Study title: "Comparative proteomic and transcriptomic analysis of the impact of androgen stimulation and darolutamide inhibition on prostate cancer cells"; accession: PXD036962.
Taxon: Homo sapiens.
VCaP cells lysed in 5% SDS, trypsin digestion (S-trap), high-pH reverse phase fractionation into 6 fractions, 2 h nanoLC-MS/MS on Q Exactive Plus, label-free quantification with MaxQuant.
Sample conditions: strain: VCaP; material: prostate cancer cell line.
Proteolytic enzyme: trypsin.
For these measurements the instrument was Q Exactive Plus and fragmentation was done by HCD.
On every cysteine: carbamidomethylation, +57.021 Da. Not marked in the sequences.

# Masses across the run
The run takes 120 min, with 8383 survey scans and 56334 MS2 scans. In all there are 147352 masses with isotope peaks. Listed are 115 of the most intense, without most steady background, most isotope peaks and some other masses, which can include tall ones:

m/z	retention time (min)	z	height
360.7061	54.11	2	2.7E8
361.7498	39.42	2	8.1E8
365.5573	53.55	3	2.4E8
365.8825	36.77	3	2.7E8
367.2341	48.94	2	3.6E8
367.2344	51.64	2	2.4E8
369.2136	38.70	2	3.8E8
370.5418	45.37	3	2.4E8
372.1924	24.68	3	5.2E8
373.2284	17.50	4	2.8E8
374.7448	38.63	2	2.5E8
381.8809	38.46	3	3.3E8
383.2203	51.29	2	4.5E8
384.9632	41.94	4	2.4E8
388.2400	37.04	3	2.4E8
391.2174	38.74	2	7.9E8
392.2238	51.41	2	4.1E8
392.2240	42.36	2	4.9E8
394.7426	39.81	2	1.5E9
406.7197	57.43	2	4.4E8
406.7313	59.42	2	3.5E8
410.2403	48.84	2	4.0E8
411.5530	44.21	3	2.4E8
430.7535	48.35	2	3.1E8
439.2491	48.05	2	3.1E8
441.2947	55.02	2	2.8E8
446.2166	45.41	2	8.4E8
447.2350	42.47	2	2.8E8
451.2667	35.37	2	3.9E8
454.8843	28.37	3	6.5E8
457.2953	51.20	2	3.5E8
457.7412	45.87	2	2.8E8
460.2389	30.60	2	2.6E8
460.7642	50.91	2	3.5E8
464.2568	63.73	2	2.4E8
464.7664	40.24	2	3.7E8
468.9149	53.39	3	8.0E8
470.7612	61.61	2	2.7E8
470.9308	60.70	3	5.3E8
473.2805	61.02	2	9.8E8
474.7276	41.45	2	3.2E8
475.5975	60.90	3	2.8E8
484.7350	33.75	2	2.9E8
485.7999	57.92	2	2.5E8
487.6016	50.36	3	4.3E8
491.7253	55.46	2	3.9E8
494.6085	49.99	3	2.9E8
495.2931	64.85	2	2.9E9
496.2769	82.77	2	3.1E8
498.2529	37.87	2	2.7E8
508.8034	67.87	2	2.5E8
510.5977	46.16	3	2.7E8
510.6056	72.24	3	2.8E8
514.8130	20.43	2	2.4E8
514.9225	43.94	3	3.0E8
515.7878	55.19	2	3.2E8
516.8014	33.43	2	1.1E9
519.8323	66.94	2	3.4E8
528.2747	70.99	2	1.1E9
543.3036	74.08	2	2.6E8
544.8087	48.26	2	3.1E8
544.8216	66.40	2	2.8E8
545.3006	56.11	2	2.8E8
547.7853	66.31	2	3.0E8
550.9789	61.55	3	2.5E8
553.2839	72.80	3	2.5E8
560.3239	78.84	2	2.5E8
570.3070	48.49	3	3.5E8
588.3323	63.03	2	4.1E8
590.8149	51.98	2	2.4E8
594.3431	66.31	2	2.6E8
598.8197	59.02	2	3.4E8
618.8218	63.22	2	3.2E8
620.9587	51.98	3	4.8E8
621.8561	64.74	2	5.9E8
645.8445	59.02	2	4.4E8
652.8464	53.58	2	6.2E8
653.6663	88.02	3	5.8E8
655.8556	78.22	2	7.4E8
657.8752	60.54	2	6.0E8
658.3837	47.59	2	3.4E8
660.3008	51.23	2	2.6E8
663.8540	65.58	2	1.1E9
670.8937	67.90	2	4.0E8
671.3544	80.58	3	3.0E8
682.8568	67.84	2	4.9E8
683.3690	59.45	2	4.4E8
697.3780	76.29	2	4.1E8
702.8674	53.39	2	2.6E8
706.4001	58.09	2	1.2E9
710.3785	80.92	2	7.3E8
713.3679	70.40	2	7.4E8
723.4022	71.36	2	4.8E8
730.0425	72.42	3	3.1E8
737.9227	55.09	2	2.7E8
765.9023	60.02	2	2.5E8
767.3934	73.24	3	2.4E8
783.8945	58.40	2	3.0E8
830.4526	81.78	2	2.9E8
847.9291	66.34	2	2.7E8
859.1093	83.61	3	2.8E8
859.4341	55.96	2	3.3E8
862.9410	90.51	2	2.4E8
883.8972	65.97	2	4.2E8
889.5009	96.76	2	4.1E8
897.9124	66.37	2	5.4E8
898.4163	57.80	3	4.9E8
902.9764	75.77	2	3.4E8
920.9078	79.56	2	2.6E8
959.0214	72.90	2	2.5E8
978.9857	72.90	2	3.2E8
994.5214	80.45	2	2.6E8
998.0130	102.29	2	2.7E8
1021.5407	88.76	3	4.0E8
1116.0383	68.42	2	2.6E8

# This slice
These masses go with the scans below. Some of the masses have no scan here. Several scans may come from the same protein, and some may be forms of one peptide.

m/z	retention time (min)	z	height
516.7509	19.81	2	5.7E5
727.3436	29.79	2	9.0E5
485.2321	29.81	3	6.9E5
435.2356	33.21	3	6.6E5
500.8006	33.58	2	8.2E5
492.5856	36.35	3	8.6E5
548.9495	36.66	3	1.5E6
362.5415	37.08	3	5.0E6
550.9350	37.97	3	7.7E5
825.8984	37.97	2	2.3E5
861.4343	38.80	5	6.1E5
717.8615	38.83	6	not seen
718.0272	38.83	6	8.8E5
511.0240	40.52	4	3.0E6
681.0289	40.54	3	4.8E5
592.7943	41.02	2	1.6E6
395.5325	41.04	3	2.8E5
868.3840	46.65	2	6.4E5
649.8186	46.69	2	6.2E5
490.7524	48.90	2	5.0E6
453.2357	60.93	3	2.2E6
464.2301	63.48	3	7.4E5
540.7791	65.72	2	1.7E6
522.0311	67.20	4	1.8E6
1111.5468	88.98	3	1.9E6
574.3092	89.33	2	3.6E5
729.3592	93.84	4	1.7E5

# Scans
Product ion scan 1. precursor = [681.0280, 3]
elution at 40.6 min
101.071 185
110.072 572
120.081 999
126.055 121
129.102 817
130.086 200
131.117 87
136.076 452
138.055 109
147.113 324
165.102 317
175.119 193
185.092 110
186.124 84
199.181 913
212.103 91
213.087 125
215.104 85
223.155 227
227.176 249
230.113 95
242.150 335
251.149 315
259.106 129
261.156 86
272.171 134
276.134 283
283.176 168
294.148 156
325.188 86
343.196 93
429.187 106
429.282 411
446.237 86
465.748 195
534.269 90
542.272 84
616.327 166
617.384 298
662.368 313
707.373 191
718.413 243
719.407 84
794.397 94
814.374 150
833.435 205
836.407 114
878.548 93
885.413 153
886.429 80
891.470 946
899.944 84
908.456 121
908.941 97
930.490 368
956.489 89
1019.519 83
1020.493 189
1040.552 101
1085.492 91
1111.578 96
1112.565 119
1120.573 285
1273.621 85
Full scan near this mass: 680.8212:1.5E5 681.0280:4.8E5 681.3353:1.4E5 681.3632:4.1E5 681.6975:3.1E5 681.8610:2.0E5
Match: LIAYGHLTGNAPDSTTPGKK [probable]
Assignments: 147.11 [y1] | 429.28 [y4] | 718.41 [y7] | 833.44 [y8] | 930.49 [y9] | 465.75 [y9++] | 1273.62 [y13] | 227.18 [b2] | 1040.55 [b10] | 1111.58 [b11] | 129.10 [y1-H2O] | 130.09 [y1-NH3] | 199.18 [a2] | 283.18 [int PGK] | 429.19 [int AYGH] | 110.07 [H immonium] | 136.08 [Y immonium]

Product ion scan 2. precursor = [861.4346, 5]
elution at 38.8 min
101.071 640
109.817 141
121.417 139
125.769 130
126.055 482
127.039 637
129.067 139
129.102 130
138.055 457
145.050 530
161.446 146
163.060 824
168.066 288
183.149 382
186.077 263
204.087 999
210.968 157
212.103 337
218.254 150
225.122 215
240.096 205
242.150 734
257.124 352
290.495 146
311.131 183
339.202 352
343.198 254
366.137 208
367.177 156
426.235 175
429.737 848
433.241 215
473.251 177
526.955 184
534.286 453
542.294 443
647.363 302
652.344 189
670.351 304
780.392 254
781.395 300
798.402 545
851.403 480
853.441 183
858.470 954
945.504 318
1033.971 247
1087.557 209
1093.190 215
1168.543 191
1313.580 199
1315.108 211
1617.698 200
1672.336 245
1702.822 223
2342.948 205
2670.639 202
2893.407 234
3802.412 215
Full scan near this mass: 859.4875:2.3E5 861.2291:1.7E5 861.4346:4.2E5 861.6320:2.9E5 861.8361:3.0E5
Match: LQTAQQQPLQQLQQQQQYHHHHAQQSAAASPNLTASQK at M+2 [favoured]
Assignments: 433.24 [y4] | 534.29 [y5] | 647.36 [y6] | 858.47 [y8] | 429.74 [y8++] | 945.50 [y9] | 473.25 [y9++] | 1087.56 [y11] | 242.15 [b2] | 343.20 [b3] | 542.29 [b5] | 670.35 [b6] | 798.40 [b7] | 129.10 [y1-H2O] | 225.12 [b2-NH3] | 652.34 [b6-H2O] | 780.39 [b7-H2O] | 781.40 [b7-NH3] | 339.20 [int QPL] | 426.24 [int PNLT] | 101.07 [Q immonium]

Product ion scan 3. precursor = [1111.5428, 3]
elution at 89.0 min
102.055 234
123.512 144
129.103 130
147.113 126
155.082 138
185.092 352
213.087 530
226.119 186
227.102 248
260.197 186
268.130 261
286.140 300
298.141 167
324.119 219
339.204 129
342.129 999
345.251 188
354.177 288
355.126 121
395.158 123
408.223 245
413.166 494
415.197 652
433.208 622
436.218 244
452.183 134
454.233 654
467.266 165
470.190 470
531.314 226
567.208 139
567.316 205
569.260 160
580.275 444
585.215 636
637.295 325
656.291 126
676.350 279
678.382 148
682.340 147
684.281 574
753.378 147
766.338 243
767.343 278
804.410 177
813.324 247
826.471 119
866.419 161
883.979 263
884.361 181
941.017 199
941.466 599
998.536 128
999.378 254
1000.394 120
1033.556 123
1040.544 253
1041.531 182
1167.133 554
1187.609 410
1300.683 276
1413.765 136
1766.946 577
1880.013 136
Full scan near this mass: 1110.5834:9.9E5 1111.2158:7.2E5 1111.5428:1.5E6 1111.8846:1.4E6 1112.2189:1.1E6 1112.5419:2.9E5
Match: DPEAGDVEADPGLADLPQQLLFVHQGETELK at M+1 [probable]
Assignments: 147.11 [y1] | 260.20 [y2] | 676.35 [y6] | 804.41 [y7] | 941.47 [y8] | 1040.54 [y9] | 1187.61 [y10] | 1300.68 [y11] | 1413.77 [y12] | 1766.95 [y15] | 883.98 [y15++] | 1880.01 [y16] | 1033.56 [y18++] | 1167.13 [y21++] | 213.09 [b2] | 342.13 [b3] | 413.17 [b4] | 470.19 [b5] | 585.22 [b6] | 684.28 [b7] | 813.32 [b8] | 884.36 [b9] | 999.38 [b10] | 129.10 [y1-H2O] | 324.12 [b3-H2O] | 395.16 [b4-H2O] | 452.18 [b5-H2O] | 567.21 [b6-H2O] | 185.09 [a2] | 656.29 [a7] | 155.08 [int PG] | 226.12 [int PQ] | 227.10 [int PE] | 298.14 [int PEA] | 339.20 [int LPQ] | 354.18 [int PQQ] | 454.23 [int DLPQ] | 567.32 [int PGLADL] | 569.26 [int PEAGDV] | 102.06 [E immonium]

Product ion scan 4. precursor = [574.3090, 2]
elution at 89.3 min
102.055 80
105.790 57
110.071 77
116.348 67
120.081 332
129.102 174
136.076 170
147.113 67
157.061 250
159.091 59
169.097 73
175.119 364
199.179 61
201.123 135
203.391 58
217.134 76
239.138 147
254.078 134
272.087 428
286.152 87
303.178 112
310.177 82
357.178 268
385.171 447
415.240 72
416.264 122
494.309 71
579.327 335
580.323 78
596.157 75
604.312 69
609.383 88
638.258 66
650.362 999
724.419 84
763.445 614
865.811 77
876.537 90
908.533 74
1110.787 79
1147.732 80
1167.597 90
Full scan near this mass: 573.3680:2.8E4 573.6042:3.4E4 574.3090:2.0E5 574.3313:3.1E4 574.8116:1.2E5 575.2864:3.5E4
Match: (+27.99)-QDLLAYLQR [probable]
Assignments: 175.12 [y1] | 303.18 [y2] | 416.26 [y3] | 579.33 [y4] | 650.36 [y5] | 763.45 [y6] | 876.54 [y7] | 157.06 [b1] | 272.09 [b2] | 385.17 [b3] | 286.15 [y2-NH3] | 254.08 [b2-H2O] | 357.18 [a3] | 136.08 [Y immonium]

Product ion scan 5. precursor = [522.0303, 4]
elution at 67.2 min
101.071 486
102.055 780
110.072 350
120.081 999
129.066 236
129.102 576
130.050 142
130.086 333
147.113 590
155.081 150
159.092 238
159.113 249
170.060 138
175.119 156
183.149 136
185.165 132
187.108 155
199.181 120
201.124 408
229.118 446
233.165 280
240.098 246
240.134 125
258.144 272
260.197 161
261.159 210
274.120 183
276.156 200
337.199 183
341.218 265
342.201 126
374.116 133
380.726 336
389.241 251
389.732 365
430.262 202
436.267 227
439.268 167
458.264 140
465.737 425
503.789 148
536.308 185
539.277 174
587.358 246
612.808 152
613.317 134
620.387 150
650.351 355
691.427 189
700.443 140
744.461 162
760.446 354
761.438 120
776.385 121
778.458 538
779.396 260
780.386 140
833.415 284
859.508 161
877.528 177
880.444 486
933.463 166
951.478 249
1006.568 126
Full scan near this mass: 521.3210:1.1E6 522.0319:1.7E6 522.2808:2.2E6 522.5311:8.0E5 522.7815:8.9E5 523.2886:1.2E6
Match: KAHVLAASVEQATENFLEK [secure]
Assignments: 147.11 [y1] | 276.16 [y2] | 389.24 [y3] | 536.31 [y4] | 650.35 [y5] | 779.40 [y6] | 880.44 [y7] | 951.48 [y8] | 337.20 [b3] | 436.27 [b4] | 620.39 [b6] | 691.43 [b7] | 778.46 [b8] | 389.73 [b8++] | 877.53 [b9] | 439.27 [b9++] | 1006.57 [b10] | 503.79 [b10++] | 129.10 [y1-H2O] | 130.09 [y1-NH3] | 258.14 [y2-H2O] | 933.46 [y8-H2O] | 760.45 [b8-H2O] | 761.44 [b8-NH3] | 380.73 [b8-H2O++] | 430.26 [b9-H2O++] | 159.11 [int SV-CO] | 187.11 [int SV] | 201.12 [int VE-CO] | 229.12 [int VE] | 233.17 [int FL-CO] | 261.16 [int FL] | 101.07 [Q immonium] | 102.06 [E immonium] | 110.07 [H immonium] | 120.08 [F immonium]

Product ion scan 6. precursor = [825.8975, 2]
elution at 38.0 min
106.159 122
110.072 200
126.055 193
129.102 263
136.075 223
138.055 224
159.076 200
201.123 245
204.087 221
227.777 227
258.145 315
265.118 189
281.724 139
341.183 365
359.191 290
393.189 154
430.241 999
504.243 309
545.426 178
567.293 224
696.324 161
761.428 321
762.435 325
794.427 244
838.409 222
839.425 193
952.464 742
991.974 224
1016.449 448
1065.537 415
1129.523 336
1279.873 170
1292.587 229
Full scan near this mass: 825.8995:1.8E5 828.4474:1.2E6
Match: SAVTYLNSTM(+15.99)HPGTR [secure]
Assignments: 430.24 [y4] | 567.29 [y5] | 1016.45 [y9] | 1129.52 [y10] | 1292.59 [y11] | 159.08 [b2] | 258.15 [b3] | 359.19 [b4] | 696.32 [y6-H2O] | 838.41 [y8-CH4SO] | 1065.54 [y10-CH4SO] | 341.18 [b4-H2O] | 504.24 [b5-H2O] | 201.12 [int VT] | 265.12 [int TY] | 393.19 [int HPGT] | 110.07 [H immonium] | 136.08 [Y immonium]

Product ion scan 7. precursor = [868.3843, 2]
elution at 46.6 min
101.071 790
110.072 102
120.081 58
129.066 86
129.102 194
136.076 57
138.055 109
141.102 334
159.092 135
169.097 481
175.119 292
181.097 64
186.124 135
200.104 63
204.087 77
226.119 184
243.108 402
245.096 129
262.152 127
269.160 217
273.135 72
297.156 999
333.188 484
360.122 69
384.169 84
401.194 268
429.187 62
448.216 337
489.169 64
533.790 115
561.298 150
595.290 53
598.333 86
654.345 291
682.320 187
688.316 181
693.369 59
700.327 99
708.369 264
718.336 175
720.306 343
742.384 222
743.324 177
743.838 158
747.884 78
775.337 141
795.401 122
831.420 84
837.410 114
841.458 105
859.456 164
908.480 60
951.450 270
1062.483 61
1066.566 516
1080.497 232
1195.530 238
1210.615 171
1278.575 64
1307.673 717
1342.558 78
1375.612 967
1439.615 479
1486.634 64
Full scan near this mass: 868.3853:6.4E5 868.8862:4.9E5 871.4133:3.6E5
Match: PAQPM(+15.99)DENEFIDASR [secure]
Assignments: 175.12 [y1] | 262.15 [y2] | 333.19 [y3] | 448.22 [y4] | 561.30 [y5] | 708.37 [y6] | 837.41 [y7] | 951.45 [y8] | 1080.50 [y9] | 1195.53 [y10] | 1342.56 [y11] | 1439.62 [y12] | 720.31 [y12++] | 169.10 [b2] | 297.16 [b3] | 1062.48 [y9-H2O] | 1375.61 [y12-CH4SO] | 775.34 [y13-H2O++] | 141.10 [a2] | 269.16 [a3] | 200.10 [int AQ] | 226.12 [int QP] | 245.10 [int PM(+15.99)] | 360.12 [int PM(+15.99)D] | 101.07 [Q immonium] | 120.08 [F immonium]

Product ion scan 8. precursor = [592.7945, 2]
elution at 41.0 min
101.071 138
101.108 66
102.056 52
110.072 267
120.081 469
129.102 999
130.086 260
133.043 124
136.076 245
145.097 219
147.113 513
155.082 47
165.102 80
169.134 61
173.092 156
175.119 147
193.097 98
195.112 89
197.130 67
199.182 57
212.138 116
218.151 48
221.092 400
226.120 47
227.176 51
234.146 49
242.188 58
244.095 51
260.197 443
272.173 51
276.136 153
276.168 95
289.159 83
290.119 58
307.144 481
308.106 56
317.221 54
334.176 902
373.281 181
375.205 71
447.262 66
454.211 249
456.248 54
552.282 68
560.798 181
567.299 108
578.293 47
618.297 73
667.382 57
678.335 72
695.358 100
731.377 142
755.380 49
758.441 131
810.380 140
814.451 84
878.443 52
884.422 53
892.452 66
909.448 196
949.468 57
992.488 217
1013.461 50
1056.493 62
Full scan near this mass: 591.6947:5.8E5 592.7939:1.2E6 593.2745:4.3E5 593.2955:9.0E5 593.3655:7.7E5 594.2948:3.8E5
Match: KM(+15.99)VDQLFCK [secure]
Assignments: 147.11 [y1] | 307.14 [y2] | 454.21 [y3] | 567.30 [y4] | 695.36 [y5] | 810.38 [y6] | 909.45 [y7] | 1056.49 [y8] | 276.14 [b2] | 375.21 [b3] | 618.30 [b5] | 731.38 [b6] | 878.44 [b7] | 129.10 [y1-H2O] | 130.09 [y1-NH3] | 290.12 [y2-NH3] | 678.34 [y5-NH3] | 992.49 [y8-CH4SO] | 212.14 [b2-CH4SO] | 667.38 [b6-CH4SO] | 814.45 [b7-CH4SO] | 101.11 [a1] | 560.80 [p-CH4SO++] | 456.25 [int VDQL] | 101.07 [Q immonium] | 120.08 [F immonium] | 133.04 [C(cam) immonium]

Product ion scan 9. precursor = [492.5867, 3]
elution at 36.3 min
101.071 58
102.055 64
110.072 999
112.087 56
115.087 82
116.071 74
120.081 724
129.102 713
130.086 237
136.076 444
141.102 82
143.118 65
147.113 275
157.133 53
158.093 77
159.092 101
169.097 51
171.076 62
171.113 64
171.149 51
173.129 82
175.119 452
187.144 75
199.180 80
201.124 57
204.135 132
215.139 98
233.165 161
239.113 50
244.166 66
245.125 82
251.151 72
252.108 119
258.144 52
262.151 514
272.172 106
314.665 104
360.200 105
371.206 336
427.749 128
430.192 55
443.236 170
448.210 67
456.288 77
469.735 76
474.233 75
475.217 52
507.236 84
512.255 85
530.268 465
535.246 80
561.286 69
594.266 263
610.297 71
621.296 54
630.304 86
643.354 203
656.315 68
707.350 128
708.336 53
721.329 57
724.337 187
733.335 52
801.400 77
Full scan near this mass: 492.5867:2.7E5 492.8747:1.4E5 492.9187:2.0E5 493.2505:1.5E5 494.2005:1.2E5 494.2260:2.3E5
Match: HNKEFLLSM(+15.99)ANR [secure]
Assignments: 175.12 [y1] | 360.20 [y3] | 507.24 [y4] | 594.27 [y5] | 707.35 [y6] | 252.11 [b2] | 656.32 [b5] | 158.09 [y1-NH3] | 443.24 [y4-CH4SO] | 530.27 [y5-CH4SO] | 643.35 [y6-CH4SO] | 102.06 [E immonium] | 110.07 [H immonium] | 112.09 [R-NH3 immonium] | 120.08 [F immonium]

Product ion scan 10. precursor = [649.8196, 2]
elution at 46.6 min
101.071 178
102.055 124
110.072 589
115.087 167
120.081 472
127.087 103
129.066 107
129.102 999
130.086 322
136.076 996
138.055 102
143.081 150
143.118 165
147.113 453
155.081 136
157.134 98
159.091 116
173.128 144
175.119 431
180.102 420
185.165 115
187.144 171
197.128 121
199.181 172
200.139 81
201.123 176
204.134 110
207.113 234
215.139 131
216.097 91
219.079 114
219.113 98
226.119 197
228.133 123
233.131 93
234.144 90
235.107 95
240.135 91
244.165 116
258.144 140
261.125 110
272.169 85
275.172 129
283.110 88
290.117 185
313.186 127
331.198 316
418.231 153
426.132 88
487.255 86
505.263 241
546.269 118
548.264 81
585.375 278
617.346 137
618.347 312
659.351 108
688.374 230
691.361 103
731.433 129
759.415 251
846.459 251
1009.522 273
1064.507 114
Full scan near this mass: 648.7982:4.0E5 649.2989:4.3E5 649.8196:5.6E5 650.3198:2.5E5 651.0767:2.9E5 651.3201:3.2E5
Match: AAM(+15.99)YDIISSPSK [secure]
Assignments: 147.11 [y1] | 234.14 [y2] | 331.20 [y3] | 418.23 [y4] | 505.26 [y5] | 618.35 [y6] | 731.43 [y7] | 846.46 [y8] | 1009.52 [y9] | 143.08 [b2] | 290.12 [b3] | 129.10 [y1-H2O] | 130.09 [y1-NH3] | 313.19 [y3-H2O] | 487.26 [y5-H2O] | 226.12 [b3-CH4SO] | 115.09 [a2] | 426.13 [int M(+15.99)YD] | 136.08 [Y immonium]

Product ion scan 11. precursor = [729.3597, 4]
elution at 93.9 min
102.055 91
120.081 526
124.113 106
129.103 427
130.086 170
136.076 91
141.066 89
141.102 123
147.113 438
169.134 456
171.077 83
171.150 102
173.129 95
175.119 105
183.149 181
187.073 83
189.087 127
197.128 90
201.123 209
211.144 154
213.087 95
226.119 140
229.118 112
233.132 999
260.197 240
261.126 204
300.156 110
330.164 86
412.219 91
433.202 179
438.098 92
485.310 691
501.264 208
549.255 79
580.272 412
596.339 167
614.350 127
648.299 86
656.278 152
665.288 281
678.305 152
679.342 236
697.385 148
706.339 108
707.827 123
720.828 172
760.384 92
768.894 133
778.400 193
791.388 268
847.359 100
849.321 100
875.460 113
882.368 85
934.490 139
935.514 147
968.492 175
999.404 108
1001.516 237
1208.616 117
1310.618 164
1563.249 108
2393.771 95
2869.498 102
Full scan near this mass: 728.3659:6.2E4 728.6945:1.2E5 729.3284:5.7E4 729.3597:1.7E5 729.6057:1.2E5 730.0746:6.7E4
Match: none found

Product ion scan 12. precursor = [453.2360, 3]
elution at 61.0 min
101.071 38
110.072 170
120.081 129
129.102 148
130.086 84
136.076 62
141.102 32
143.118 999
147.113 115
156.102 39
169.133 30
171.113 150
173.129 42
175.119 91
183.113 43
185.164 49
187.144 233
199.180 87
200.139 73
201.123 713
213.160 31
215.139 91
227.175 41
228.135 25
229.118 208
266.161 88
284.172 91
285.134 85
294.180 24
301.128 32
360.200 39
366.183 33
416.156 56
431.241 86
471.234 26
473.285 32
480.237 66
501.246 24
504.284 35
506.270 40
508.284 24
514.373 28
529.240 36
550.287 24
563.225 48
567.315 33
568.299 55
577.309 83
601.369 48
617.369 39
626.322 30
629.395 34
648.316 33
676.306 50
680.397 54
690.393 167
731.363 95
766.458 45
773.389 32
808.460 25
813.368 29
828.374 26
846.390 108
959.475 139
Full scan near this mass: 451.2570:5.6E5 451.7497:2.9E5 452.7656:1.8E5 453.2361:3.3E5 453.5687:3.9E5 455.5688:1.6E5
Match: GIDILDYHFHK [secure]
Assignments: 147.11 [y1] | 284.17 [y2] | 431.24 [y3] | 568.30 [y4] | 731.36 [y5] | 366.18 [y5++] | 846.39 [y6] | 959.48 [y7] | 480.24 [y7++] | 171.11 [b2] | 129.10 [y1-H2O] | 130.09 [y1-NH3] | 266.16 [y2-H2O] | 550.29 [y4-H2O] | 828.37 [y6-H2O] | 471.23 [y7-H2O++] | 143.12 [a2] | 199.18 [int IL-CO] | 201.12 [int ID-CO] | 227.18 [int IL] | 229.12 [int ID] | 285.13 [int HF] | 301.13 [int YH] | 416.16 [int DYH] | 529.24 [int LDYH] | 563.23 [int DYHF] | 110.07 [H immonium] | 120.08 [F immonium] | 136.08 [Y immonium]

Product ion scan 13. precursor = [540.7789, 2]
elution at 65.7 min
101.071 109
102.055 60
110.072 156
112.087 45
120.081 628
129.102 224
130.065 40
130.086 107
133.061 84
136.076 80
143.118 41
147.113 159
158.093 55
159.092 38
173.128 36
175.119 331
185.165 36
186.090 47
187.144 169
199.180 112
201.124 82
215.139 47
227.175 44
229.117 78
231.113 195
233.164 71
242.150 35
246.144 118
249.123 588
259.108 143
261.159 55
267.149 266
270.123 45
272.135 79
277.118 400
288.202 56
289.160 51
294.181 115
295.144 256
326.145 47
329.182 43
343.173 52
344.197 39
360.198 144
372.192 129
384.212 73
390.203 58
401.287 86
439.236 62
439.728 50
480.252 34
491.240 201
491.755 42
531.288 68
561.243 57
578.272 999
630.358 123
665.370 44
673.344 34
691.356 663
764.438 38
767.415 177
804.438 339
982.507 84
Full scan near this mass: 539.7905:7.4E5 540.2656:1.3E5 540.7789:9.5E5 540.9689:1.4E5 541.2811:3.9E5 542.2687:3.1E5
Match: EFLLSMANR [secure]
Assignments: 175.12 [y1] | 289.16 [y2] | 360.20 [y3] | 491.24 [y4] | 578.27 [y5] | 691.36 [y6] | 804.44 [y7] | 277.12 [b2] | 390.20 [b3] | 158.09 [y1-NH3] | 272.14 [y2-NH3] | 343.17 [y3-NH3] | 561.24 [y5-NH3] | 673.34 [y6-H2O] | 259.11 [b2-H2O] | 372.19 [b3-H2O] | 102.06 [a1] | 249.12 [a2] | 173.13 [int LS-CO] | 199.18 [int LL-CO] | 201.12 [int LS] | 227.18 [int LL] | 233.16 [int FL-CO] | 261.16 [int FL] | 112.09 [R-NH3 immonium] | 120.08 [F immonium]

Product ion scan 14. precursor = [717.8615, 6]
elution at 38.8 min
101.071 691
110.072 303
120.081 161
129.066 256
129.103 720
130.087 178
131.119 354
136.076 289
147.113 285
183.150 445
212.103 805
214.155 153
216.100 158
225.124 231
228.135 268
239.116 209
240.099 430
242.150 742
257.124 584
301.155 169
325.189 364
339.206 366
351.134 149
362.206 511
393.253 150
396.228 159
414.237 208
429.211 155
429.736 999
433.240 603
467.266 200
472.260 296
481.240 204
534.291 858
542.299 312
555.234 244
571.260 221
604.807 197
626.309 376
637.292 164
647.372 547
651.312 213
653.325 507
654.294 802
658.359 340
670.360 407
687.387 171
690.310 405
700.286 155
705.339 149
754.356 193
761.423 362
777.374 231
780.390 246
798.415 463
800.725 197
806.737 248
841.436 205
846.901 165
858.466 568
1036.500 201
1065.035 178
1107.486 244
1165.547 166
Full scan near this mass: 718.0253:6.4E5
Match: LQTAQQQPLQQLQQQQQYHHHHAQQSAAASPNLTASQK at M+1 [favoured]
Assignments: 147.11 [y1] | 362.21 [y3] | 433.24 [y4] | 534.29 [y5] | 647.37 [y6] | 761.42 [y7] | 858.47 [y8] | 429.74 [y8++] | 242.15 [b2] | 414.24 [b4] | 542.30 [b5] | 670.36 [b6] | 798.42 [b7] | 129.10 [y1-H2O] | 130.09 [y1-NH3] | 841.44 [y8-NH3] | 225.12 [b2-NH3] | 325.19 [b3-H2O] | 396.23 [b4-H2O] | 653.33 [b6-NH3] | 780.39 [b7-H2O] | 214.16 [a2] | 212.10 [int PN] | 216.10 [int QS] | 228.14 [int NL] | 257.12 [int QQ] | 301.16 [int QTA] | 339.21 [int QPL] | 429.21 [int QTAQ] | 467.27 [int QQPL] | 101.07 [Q immonium] | 110.07 [H immonium] | 136.08 [Y immonium]

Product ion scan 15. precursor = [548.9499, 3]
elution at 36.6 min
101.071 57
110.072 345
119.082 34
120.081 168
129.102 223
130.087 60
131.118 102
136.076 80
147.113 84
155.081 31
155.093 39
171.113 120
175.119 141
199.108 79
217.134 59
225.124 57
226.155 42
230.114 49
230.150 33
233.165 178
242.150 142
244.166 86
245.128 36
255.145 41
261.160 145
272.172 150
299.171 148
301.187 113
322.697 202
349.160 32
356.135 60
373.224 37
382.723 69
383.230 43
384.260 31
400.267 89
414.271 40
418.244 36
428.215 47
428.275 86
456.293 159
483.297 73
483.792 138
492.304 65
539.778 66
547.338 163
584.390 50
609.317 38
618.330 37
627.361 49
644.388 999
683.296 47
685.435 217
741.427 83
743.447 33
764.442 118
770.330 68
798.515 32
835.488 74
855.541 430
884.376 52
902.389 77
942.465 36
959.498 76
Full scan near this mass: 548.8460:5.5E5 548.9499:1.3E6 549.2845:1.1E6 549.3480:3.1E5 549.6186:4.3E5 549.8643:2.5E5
Match: TPTQTN(+0.98)GSNVPFKPR [probable]; TPTQTNGSN(+0.98)VPFKPR [outside chance]
The fragments leave the site open.
Assignments under the best match: 175.12 [y1] | 272.17 [y2] | 400.27 [y3] | 547.34 [y4] | 644.39 [y5] | 322.70 [y5++] | 609.32 [y11++] | 199.11 [b2] | 428.22 [b4] | 902.39 [b9] | 255.15 [y2-NH3] | 627.36 [y5-NH3] | 683.30 [b7-H2O] | 770.33 [b8-H2O] | 884.38 [b9-H2O] | 171.11 [a2] | 373.22 [int PFK] | 101.07 [Q immonium] | 120.08 [F immonium]

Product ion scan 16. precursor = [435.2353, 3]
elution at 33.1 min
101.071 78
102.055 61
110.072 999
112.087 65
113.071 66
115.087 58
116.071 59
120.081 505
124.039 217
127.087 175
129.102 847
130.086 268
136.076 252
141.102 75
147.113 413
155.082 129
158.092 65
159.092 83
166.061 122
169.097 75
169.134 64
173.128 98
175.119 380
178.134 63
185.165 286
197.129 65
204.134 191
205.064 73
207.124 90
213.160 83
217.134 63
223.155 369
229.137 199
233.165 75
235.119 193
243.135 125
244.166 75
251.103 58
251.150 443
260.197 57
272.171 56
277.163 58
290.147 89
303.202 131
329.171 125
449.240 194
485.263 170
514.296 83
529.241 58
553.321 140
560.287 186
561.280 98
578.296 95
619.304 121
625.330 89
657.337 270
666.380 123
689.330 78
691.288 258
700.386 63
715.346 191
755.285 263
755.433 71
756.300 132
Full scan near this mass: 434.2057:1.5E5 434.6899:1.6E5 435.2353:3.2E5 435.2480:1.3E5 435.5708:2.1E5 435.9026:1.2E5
Match: HIPHIQGNM(+15.99)IK [secure]
Assignments: 147.11 [y1] | 260.20 [y2] | 578.30 [y5] | 251.15 [b2] | 485.26 [b4] | 243.14 [b4++] | 449.24 [b8++] | 129.10 [y1-H2O] | 130.09 [y1-NH3] | 514.30 [y5-CH4SO] | 689.33 [y6-NH3] | 223.16 [a2] | 101.07 [Q immonium] | 110.07 [H immonium]

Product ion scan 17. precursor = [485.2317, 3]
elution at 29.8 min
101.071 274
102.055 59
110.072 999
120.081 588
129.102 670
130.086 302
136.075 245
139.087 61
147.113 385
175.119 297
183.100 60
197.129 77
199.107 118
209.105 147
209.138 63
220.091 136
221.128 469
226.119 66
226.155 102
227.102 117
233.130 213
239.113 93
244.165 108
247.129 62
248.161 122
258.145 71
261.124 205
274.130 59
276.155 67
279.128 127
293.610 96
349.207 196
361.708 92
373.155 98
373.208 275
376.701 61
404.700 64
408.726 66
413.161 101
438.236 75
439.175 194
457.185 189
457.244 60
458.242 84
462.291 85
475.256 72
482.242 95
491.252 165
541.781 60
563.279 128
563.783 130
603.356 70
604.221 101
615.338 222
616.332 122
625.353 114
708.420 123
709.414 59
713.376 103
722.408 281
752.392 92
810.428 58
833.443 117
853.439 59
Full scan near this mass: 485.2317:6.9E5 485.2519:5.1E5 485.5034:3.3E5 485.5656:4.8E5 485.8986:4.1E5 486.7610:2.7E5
Match: HAM(+15.99)TM(+15.99)QPYLTTK [secure]
Assignments: 147.11 [y1] | 248.16 [y2] | 349.21 [y3] | 462.29 [y4] | 625.35 [y5] | 722.41 [y6] | 361.71 [y6++] | 209.11 [b2] | 457.19 [b4] | 604.22 [b5] | 129.10 [y1-H2O] | 130.09 [y1-NH3] | 833.44 [y7-NH3] | 439.18 [b4-H2O] | 220.09 [b4-H2O++] | 293.61 [b5-H2O++] | 373.16 [int M(+15.99)QP] | 475.26 [int PYLT] | 101.07 [Q immonium] | 110.07 [H immonium] | 136.08 [Y immonium]

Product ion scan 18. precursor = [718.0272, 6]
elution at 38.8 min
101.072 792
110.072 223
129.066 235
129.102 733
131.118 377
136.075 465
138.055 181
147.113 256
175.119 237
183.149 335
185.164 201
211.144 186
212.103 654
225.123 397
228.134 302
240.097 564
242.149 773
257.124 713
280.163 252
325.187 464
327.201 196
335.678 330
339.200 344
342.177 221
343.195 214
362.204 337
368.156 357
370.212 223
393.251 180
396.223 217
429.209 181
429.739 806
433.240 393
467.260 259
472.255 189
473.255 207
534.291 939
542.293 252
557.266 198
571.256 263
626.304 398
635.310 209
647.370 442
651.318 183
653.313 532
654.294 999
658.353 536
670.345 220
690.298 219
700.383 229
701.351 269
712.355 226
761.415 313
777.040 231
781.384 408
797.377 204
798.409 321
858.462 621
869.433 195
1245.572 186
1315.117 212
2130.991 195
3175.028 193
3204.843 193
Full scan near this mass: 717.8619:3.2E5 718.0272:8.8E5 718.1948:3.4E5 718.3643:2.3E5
Match: LQTAQQQPLQQLQQQQQYHHHHAQQSAAASPNLTASQK at M+2 [outside chance]; LQTAQQQPLQQLQQQQQYHHHHAQQ(+0.98)SAAASPNLTASQK at M+1 [outside chance]; LQTAQQQPLQQLQQQQQYHHHHAQ(+0.98)QSAAASPNLTASQK at M+1 [outside chance]; LQTAQQQPLQQ(+0.98)LQQQQQYHHHHAQQSAAASPNLTASQK at M+1 [outside chance]
The 1 Da shift has two readings: isotope or deamidation.
Assignments under the best match: 147.11 [y1] | 362.20 [y3] | 433.24 [y4] | 534.29 [y5] | 647.37 [y6] | 761.42 [y7] | 858.46 [y8] | 429.74 [y8++] | 473.26 [y9++] | 242.15 [b2] | 343.20 [b3] | 542.29 [b5] | 670.35 [b6] | 798.41 [b7] | 129.10 [y1-H2O] | 225.12 [b2-NH3] | 325.19 [b3-H2O] | 396.22 [b4-H2O] | 653.31 [b6-NH3] | 781.38 [b7-NH3] | 339.20 [int QPL] | 429.21 [int QTAQ] | 467.26 [int QQPL] | 101.07 [Q immonium] | 110.07 [H immonium] | 136.08 [Y immonium]

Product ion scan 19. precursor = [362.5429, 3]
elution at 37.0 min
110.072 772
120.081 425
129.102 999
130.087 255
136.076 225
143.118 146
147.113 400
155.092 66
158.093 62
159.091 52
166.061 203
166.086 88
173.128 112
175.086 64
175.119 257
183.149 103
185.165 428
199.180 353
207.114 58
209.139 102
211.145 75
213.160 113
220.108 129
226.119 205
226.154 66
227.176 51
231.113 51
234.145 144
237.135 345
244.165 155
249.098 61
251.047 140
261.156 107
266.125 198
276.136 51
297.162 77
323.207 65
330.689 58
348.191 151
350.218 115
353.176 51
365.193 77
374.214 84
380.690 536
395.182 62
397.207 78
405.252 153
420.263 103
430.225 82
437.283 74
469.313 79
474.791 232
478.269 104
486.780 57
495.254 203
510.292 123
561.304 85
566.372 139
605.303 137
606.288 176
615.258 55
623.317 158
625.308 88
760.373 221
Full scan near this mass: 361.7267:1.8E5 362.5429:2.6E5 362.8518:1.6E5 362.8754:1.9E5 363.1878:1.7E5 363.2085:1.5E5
Match: LLVHQFSNK [secure]
Assignments: 147.11 [y1] | 261.16 [y2] | 348.19 [y3] | 495.25 [y4] | 623.32 [y5] | 760.37 [y6] | 380.69 [y6++] | 430.23 [y7++] | 227.18 [b2] | 129.10 [y1-H2O] | 130.09 [y1-NH3] | 166.09 [y3-NH3++] | 605.30 [y5-H2O] | 606.29 [y5-NH3] | 199.18 [a2] | 350.22 [int LVH] | 365.19 [int VHQ] | 110.07 [H immonium] | 120.08 [F immonium]

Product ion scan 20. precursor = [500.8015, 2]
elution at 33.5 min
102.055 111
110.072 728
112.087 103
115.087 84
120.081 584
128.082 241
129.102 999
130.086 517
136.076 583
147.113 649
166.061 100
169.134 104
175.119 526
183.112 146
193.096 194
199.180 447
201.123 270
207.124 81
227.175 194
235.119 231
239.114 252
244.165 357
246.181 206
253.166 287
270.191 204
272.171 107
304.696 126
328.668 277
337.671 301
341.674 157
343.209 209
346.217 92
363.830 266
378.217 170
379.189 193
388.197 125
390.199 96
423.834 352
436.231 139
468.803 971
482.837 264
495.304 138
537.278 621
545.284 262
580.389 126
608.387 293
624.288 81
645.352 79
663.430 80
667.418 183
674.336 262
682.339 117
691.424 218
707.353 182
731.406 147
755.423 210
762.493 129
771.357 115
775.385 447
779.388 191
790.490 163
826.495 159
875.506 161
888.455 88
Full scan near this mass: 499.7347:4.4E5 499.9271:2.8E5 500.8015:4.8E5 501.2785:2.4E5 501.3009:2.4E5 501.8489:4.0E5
Match: IRPQLM(+15.99)VK [secure]
Assignments: 147.11 [y1] | 246.18 [y2] | 731.41 [y6] | 270.19 [b2] | 495.30 [b4] | 608.39 [b5] | 304.70 [b5++] | 755.42 [b6] | 378.22 [b6++] | 129.10 [y1-H2O] | 130.09 [y1-NH3] | 667.42 [y6-CH4SO] | 253.17 [b2-NH3] | 691.42 [b6-CH4SO] | 790.49 [b7-CH4SO] | 580.39 [a5] | 468.80 [p-CH4SO++] | 112.09 [R-NH3 immonium]
Likely also present: LLTHTFNR, 2+, precursor 501.28. Ions: 175.12 [y1] | 227.18 [b2] | 436.23 [y3] | 537.28 [y4] | 674.34 [y5] | 775.39 [y6]

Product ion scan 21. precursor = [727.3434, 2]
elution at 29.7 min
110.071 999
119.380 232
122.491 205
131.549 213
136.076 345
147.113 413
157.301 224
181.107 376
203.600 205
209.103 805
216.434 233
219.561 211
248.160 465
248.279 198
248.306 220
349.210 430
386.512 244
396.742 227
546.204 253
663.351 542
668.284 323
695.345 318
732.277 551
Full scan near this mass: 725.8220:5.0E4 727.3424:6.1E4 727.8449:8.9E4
The same neutral mass as scan 17, at another charge and at about the same time. The peaks in common include that scan's b2, y1, y2 and y3.
Match: HAM(+15.99)TM(+15.99)QPYLTTK [probable]
Assignments: 147.11 [y1] | 248.16 [y2] | 349.21 [y3] | 209.10 [b2] | 732.28 [b6] | 668.28 [b6-CH4SO] | 181.11 [a2] | 695.35 [p-CH4SO++] | 110.07 [H immonium] | 136.08 [Y immonium]

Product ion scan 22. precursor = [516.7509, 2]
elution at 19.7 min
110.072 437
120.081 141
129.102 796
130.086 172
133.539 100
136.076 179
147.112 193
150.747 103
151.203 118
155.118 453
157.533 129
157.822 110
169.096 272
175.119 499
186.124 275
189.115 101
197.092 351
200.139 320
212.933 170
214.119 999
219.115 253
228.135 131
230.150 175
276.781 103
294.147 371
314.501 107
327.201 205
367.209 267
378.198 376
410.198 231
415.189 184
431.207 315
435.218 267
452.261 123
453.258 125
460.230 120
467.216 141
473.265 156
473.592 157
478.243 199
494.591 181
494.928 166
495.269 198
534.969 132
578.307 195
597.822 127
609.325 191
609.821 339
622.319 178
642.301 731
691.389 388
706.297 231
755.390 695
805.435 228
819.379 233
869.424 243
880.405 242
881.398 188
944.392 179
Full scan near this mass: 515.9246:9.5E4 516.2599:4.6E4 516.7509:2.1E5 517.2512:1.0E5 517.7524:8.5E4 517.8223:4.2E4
Match: VNLM(+15.99)QHM(+15.99)K [secure]
Assignments: 147.11 [y1] | 294.15 [y2] | 431.21 [y3] | 706.30 [y5] | 819.38 [y6] | 410.20 [y6++] | 467.22 [y7++] | 214.12 [b2] | 327.20 [b3] | 129.10 [y1-H2O] | 130.09 [y1-NH3] | 230.15 [y2-CH4SO] | 367.21 [y3-CH4SO] | 495.27 [y4-CH4SO] | 642.30 [y5-CH4SO] | 755.39 [y6-CH4SO] | 378.20 [y6-CH4SO++] | 869.42 [y7-CH4SO] | 435.22 [y7-CH4SO++] | 197.09 [b2-NH3] | 186.12 [a2] | 110.07 [H immonium]

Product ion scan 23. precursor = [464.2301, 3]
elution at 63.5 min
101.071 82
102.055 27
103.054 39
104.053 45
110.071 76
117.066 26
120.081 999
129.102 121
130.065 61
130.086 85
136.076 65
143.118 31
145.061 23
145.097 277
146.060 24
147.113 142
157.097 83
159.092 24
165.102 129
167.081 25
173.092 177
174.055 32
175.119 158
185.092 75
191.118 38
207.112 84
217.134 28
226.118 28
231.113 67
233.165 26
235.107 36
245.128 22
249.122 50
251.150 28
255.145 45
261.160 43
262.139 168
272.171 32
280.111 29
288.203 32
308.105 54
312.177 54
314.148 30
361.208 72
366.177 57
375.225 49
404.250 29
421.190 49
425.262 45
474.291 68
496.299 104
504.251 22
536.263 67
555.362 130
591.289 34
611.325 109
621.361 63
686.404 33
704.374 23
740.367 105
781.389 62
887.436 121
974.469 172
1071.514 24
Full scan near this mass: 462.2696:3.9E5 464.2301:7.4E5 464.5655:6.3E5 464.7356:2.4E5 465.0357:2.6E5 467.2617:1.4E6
Match: TAFPSFEDALHR [secure]
Assignments: 175.12 [y1] | 312.18 [y2] | 425.26 [y3] | 496.30 [y4] | 611.33 [y5] | 740.37 [y6] | 887.44 [y7] | 974.47 [y8] | 1071.51 [y9] | 536.26 [y9++] | 173.09 [b2] | 145.10 [a2] | 157.10 [int PS-CO] | 167.08 [int PS-H2O] | 185.09 [int PS] | 207.11 [int SF-CO] | 217.13 [int FP-CO] | 235.11 [int SF] | 245.13 [int FP] | 251.15 [int LH] | 102.06 [E immonium] | 110.07 [H immonium] | 120.08 [F immonium]

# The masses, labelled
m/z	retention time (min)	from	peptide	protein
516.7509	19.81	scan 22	VNLM(+15.99)QHM(+15.99)K	FANCI
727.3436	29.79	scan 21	HAM(+15.99)TM(+15.99)QPYLTTK	NIPBL
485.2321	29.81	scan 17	HAM(+15.99)TM(+15.99)QPYLTTK	NIPBL
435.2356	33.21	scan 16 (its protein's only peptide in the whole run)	HIPHIQGNM(+15.99)IK	SLC15A2 (rests on one peptide)
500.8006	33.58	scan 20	IRPQLM(+15.99)VK	NIPBL
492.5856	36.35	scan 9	HNKEFLLSM(+15.99)ANR	PPIG
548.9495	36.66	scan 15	TPTQTN(+0.98)GSNVPFKPR (site uncertain)	GTF2I
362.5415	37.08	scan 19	LLVHQFSNK	NIPBL
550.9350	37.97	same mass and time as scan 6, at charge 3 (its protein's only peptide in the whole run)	SAVTYLNSTM(+15.99)HPGTR	PHF21A (rests on one peptide)
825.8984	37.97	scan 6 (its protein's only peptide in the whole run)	SAVTYLNSTM(+15.99)HPGTR	PHF21A (rests on one peptide)
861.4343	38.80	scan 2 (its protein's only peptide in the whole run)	LQTAQQQPLQQLQQQQQYHHHHAQQSAAASPNLTASQK at M+2 (uncertain)	PHF21A, if the peptide is right (rests on one peptide)
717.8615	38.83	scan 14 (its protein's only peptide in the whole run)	LQTAQQQPLQQLQQQQQYHHHHAQQSAAASPNLTASQK at M+1 (uncertain)	PHF21A, if the peptide is right (rests on one peptide)
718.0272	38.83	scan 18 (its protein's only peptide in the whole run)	LQTAQQQPLQQLQQQQQYHHHHAQQSAAASPNLTASQK at M+2 (only a guess)	PHF21A, if the peptide is right (rests on one peptide)
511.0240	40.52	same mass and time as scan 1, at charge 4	LIAYGHLTGNAPDSTTPGKK	ARFGEF1
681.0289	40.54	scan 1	LIAYGHLTGNAPDSTTPGKK	ARFGEF1
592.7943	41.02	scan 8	KM(+15.99)VDQLFCK	GTF2I
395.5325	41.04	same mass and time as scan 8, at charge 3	KM(+15.99)VDQLFCK	GTF2I
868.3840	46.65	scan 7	PAQPM(+15.99)DENEFIDASR	CTNNA1
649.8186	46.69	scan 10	AAM(+15.99)YDIISSPSK	NIPBL
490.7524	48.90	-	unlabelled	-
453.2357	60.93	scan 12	GIDILDYHFHK	STON1
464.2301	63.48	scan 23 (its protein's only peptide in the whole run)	TAFPSFEDALHR	BICRA (rests on one peptide)
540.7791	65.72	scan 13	EFLLSMANR	PPIG
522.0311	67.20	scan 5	KAHVLAASVEQATENFLEK	CTNNA1
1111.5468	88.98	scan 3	DPEAGDVEADPGLADLPQQLLFVHQGETELK at M+1	GRWD1
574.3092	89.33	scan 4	(+27.99)-QDLLAYLQR	CTNNA1 (or a close relative)
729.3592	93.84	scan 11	unlabelled	-

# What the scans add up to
- Scans 4, 5 and 7: 3 peptides of Catenin alpha-1 (CTNNA1, P35221). These scans cover residues 57-75, 602-616 and 774-782 of its 906 residues. 1 of the peptides could also come from a close relative.
- Scans 8 and 15: 2 peptides of General transcription factor II-I (GTF2I, P78347). These scans cover residues 468-476 and 703-717 of its 998 residues.
- Scans 9 and 13: 2 peptides of Peptidyl-prolyl cis-trans isomerase G (PPIG, Q13427). These scans cover residues 104-115 of its 754 residues.
- Scans 10, 17, 19, 20 and 21: 4 peptides of Nipped-B-like protein (NIPBL, Q6KC79). These scans cover residues 342-353, 1591-1599 and 2015-2034 of its 2804 residues.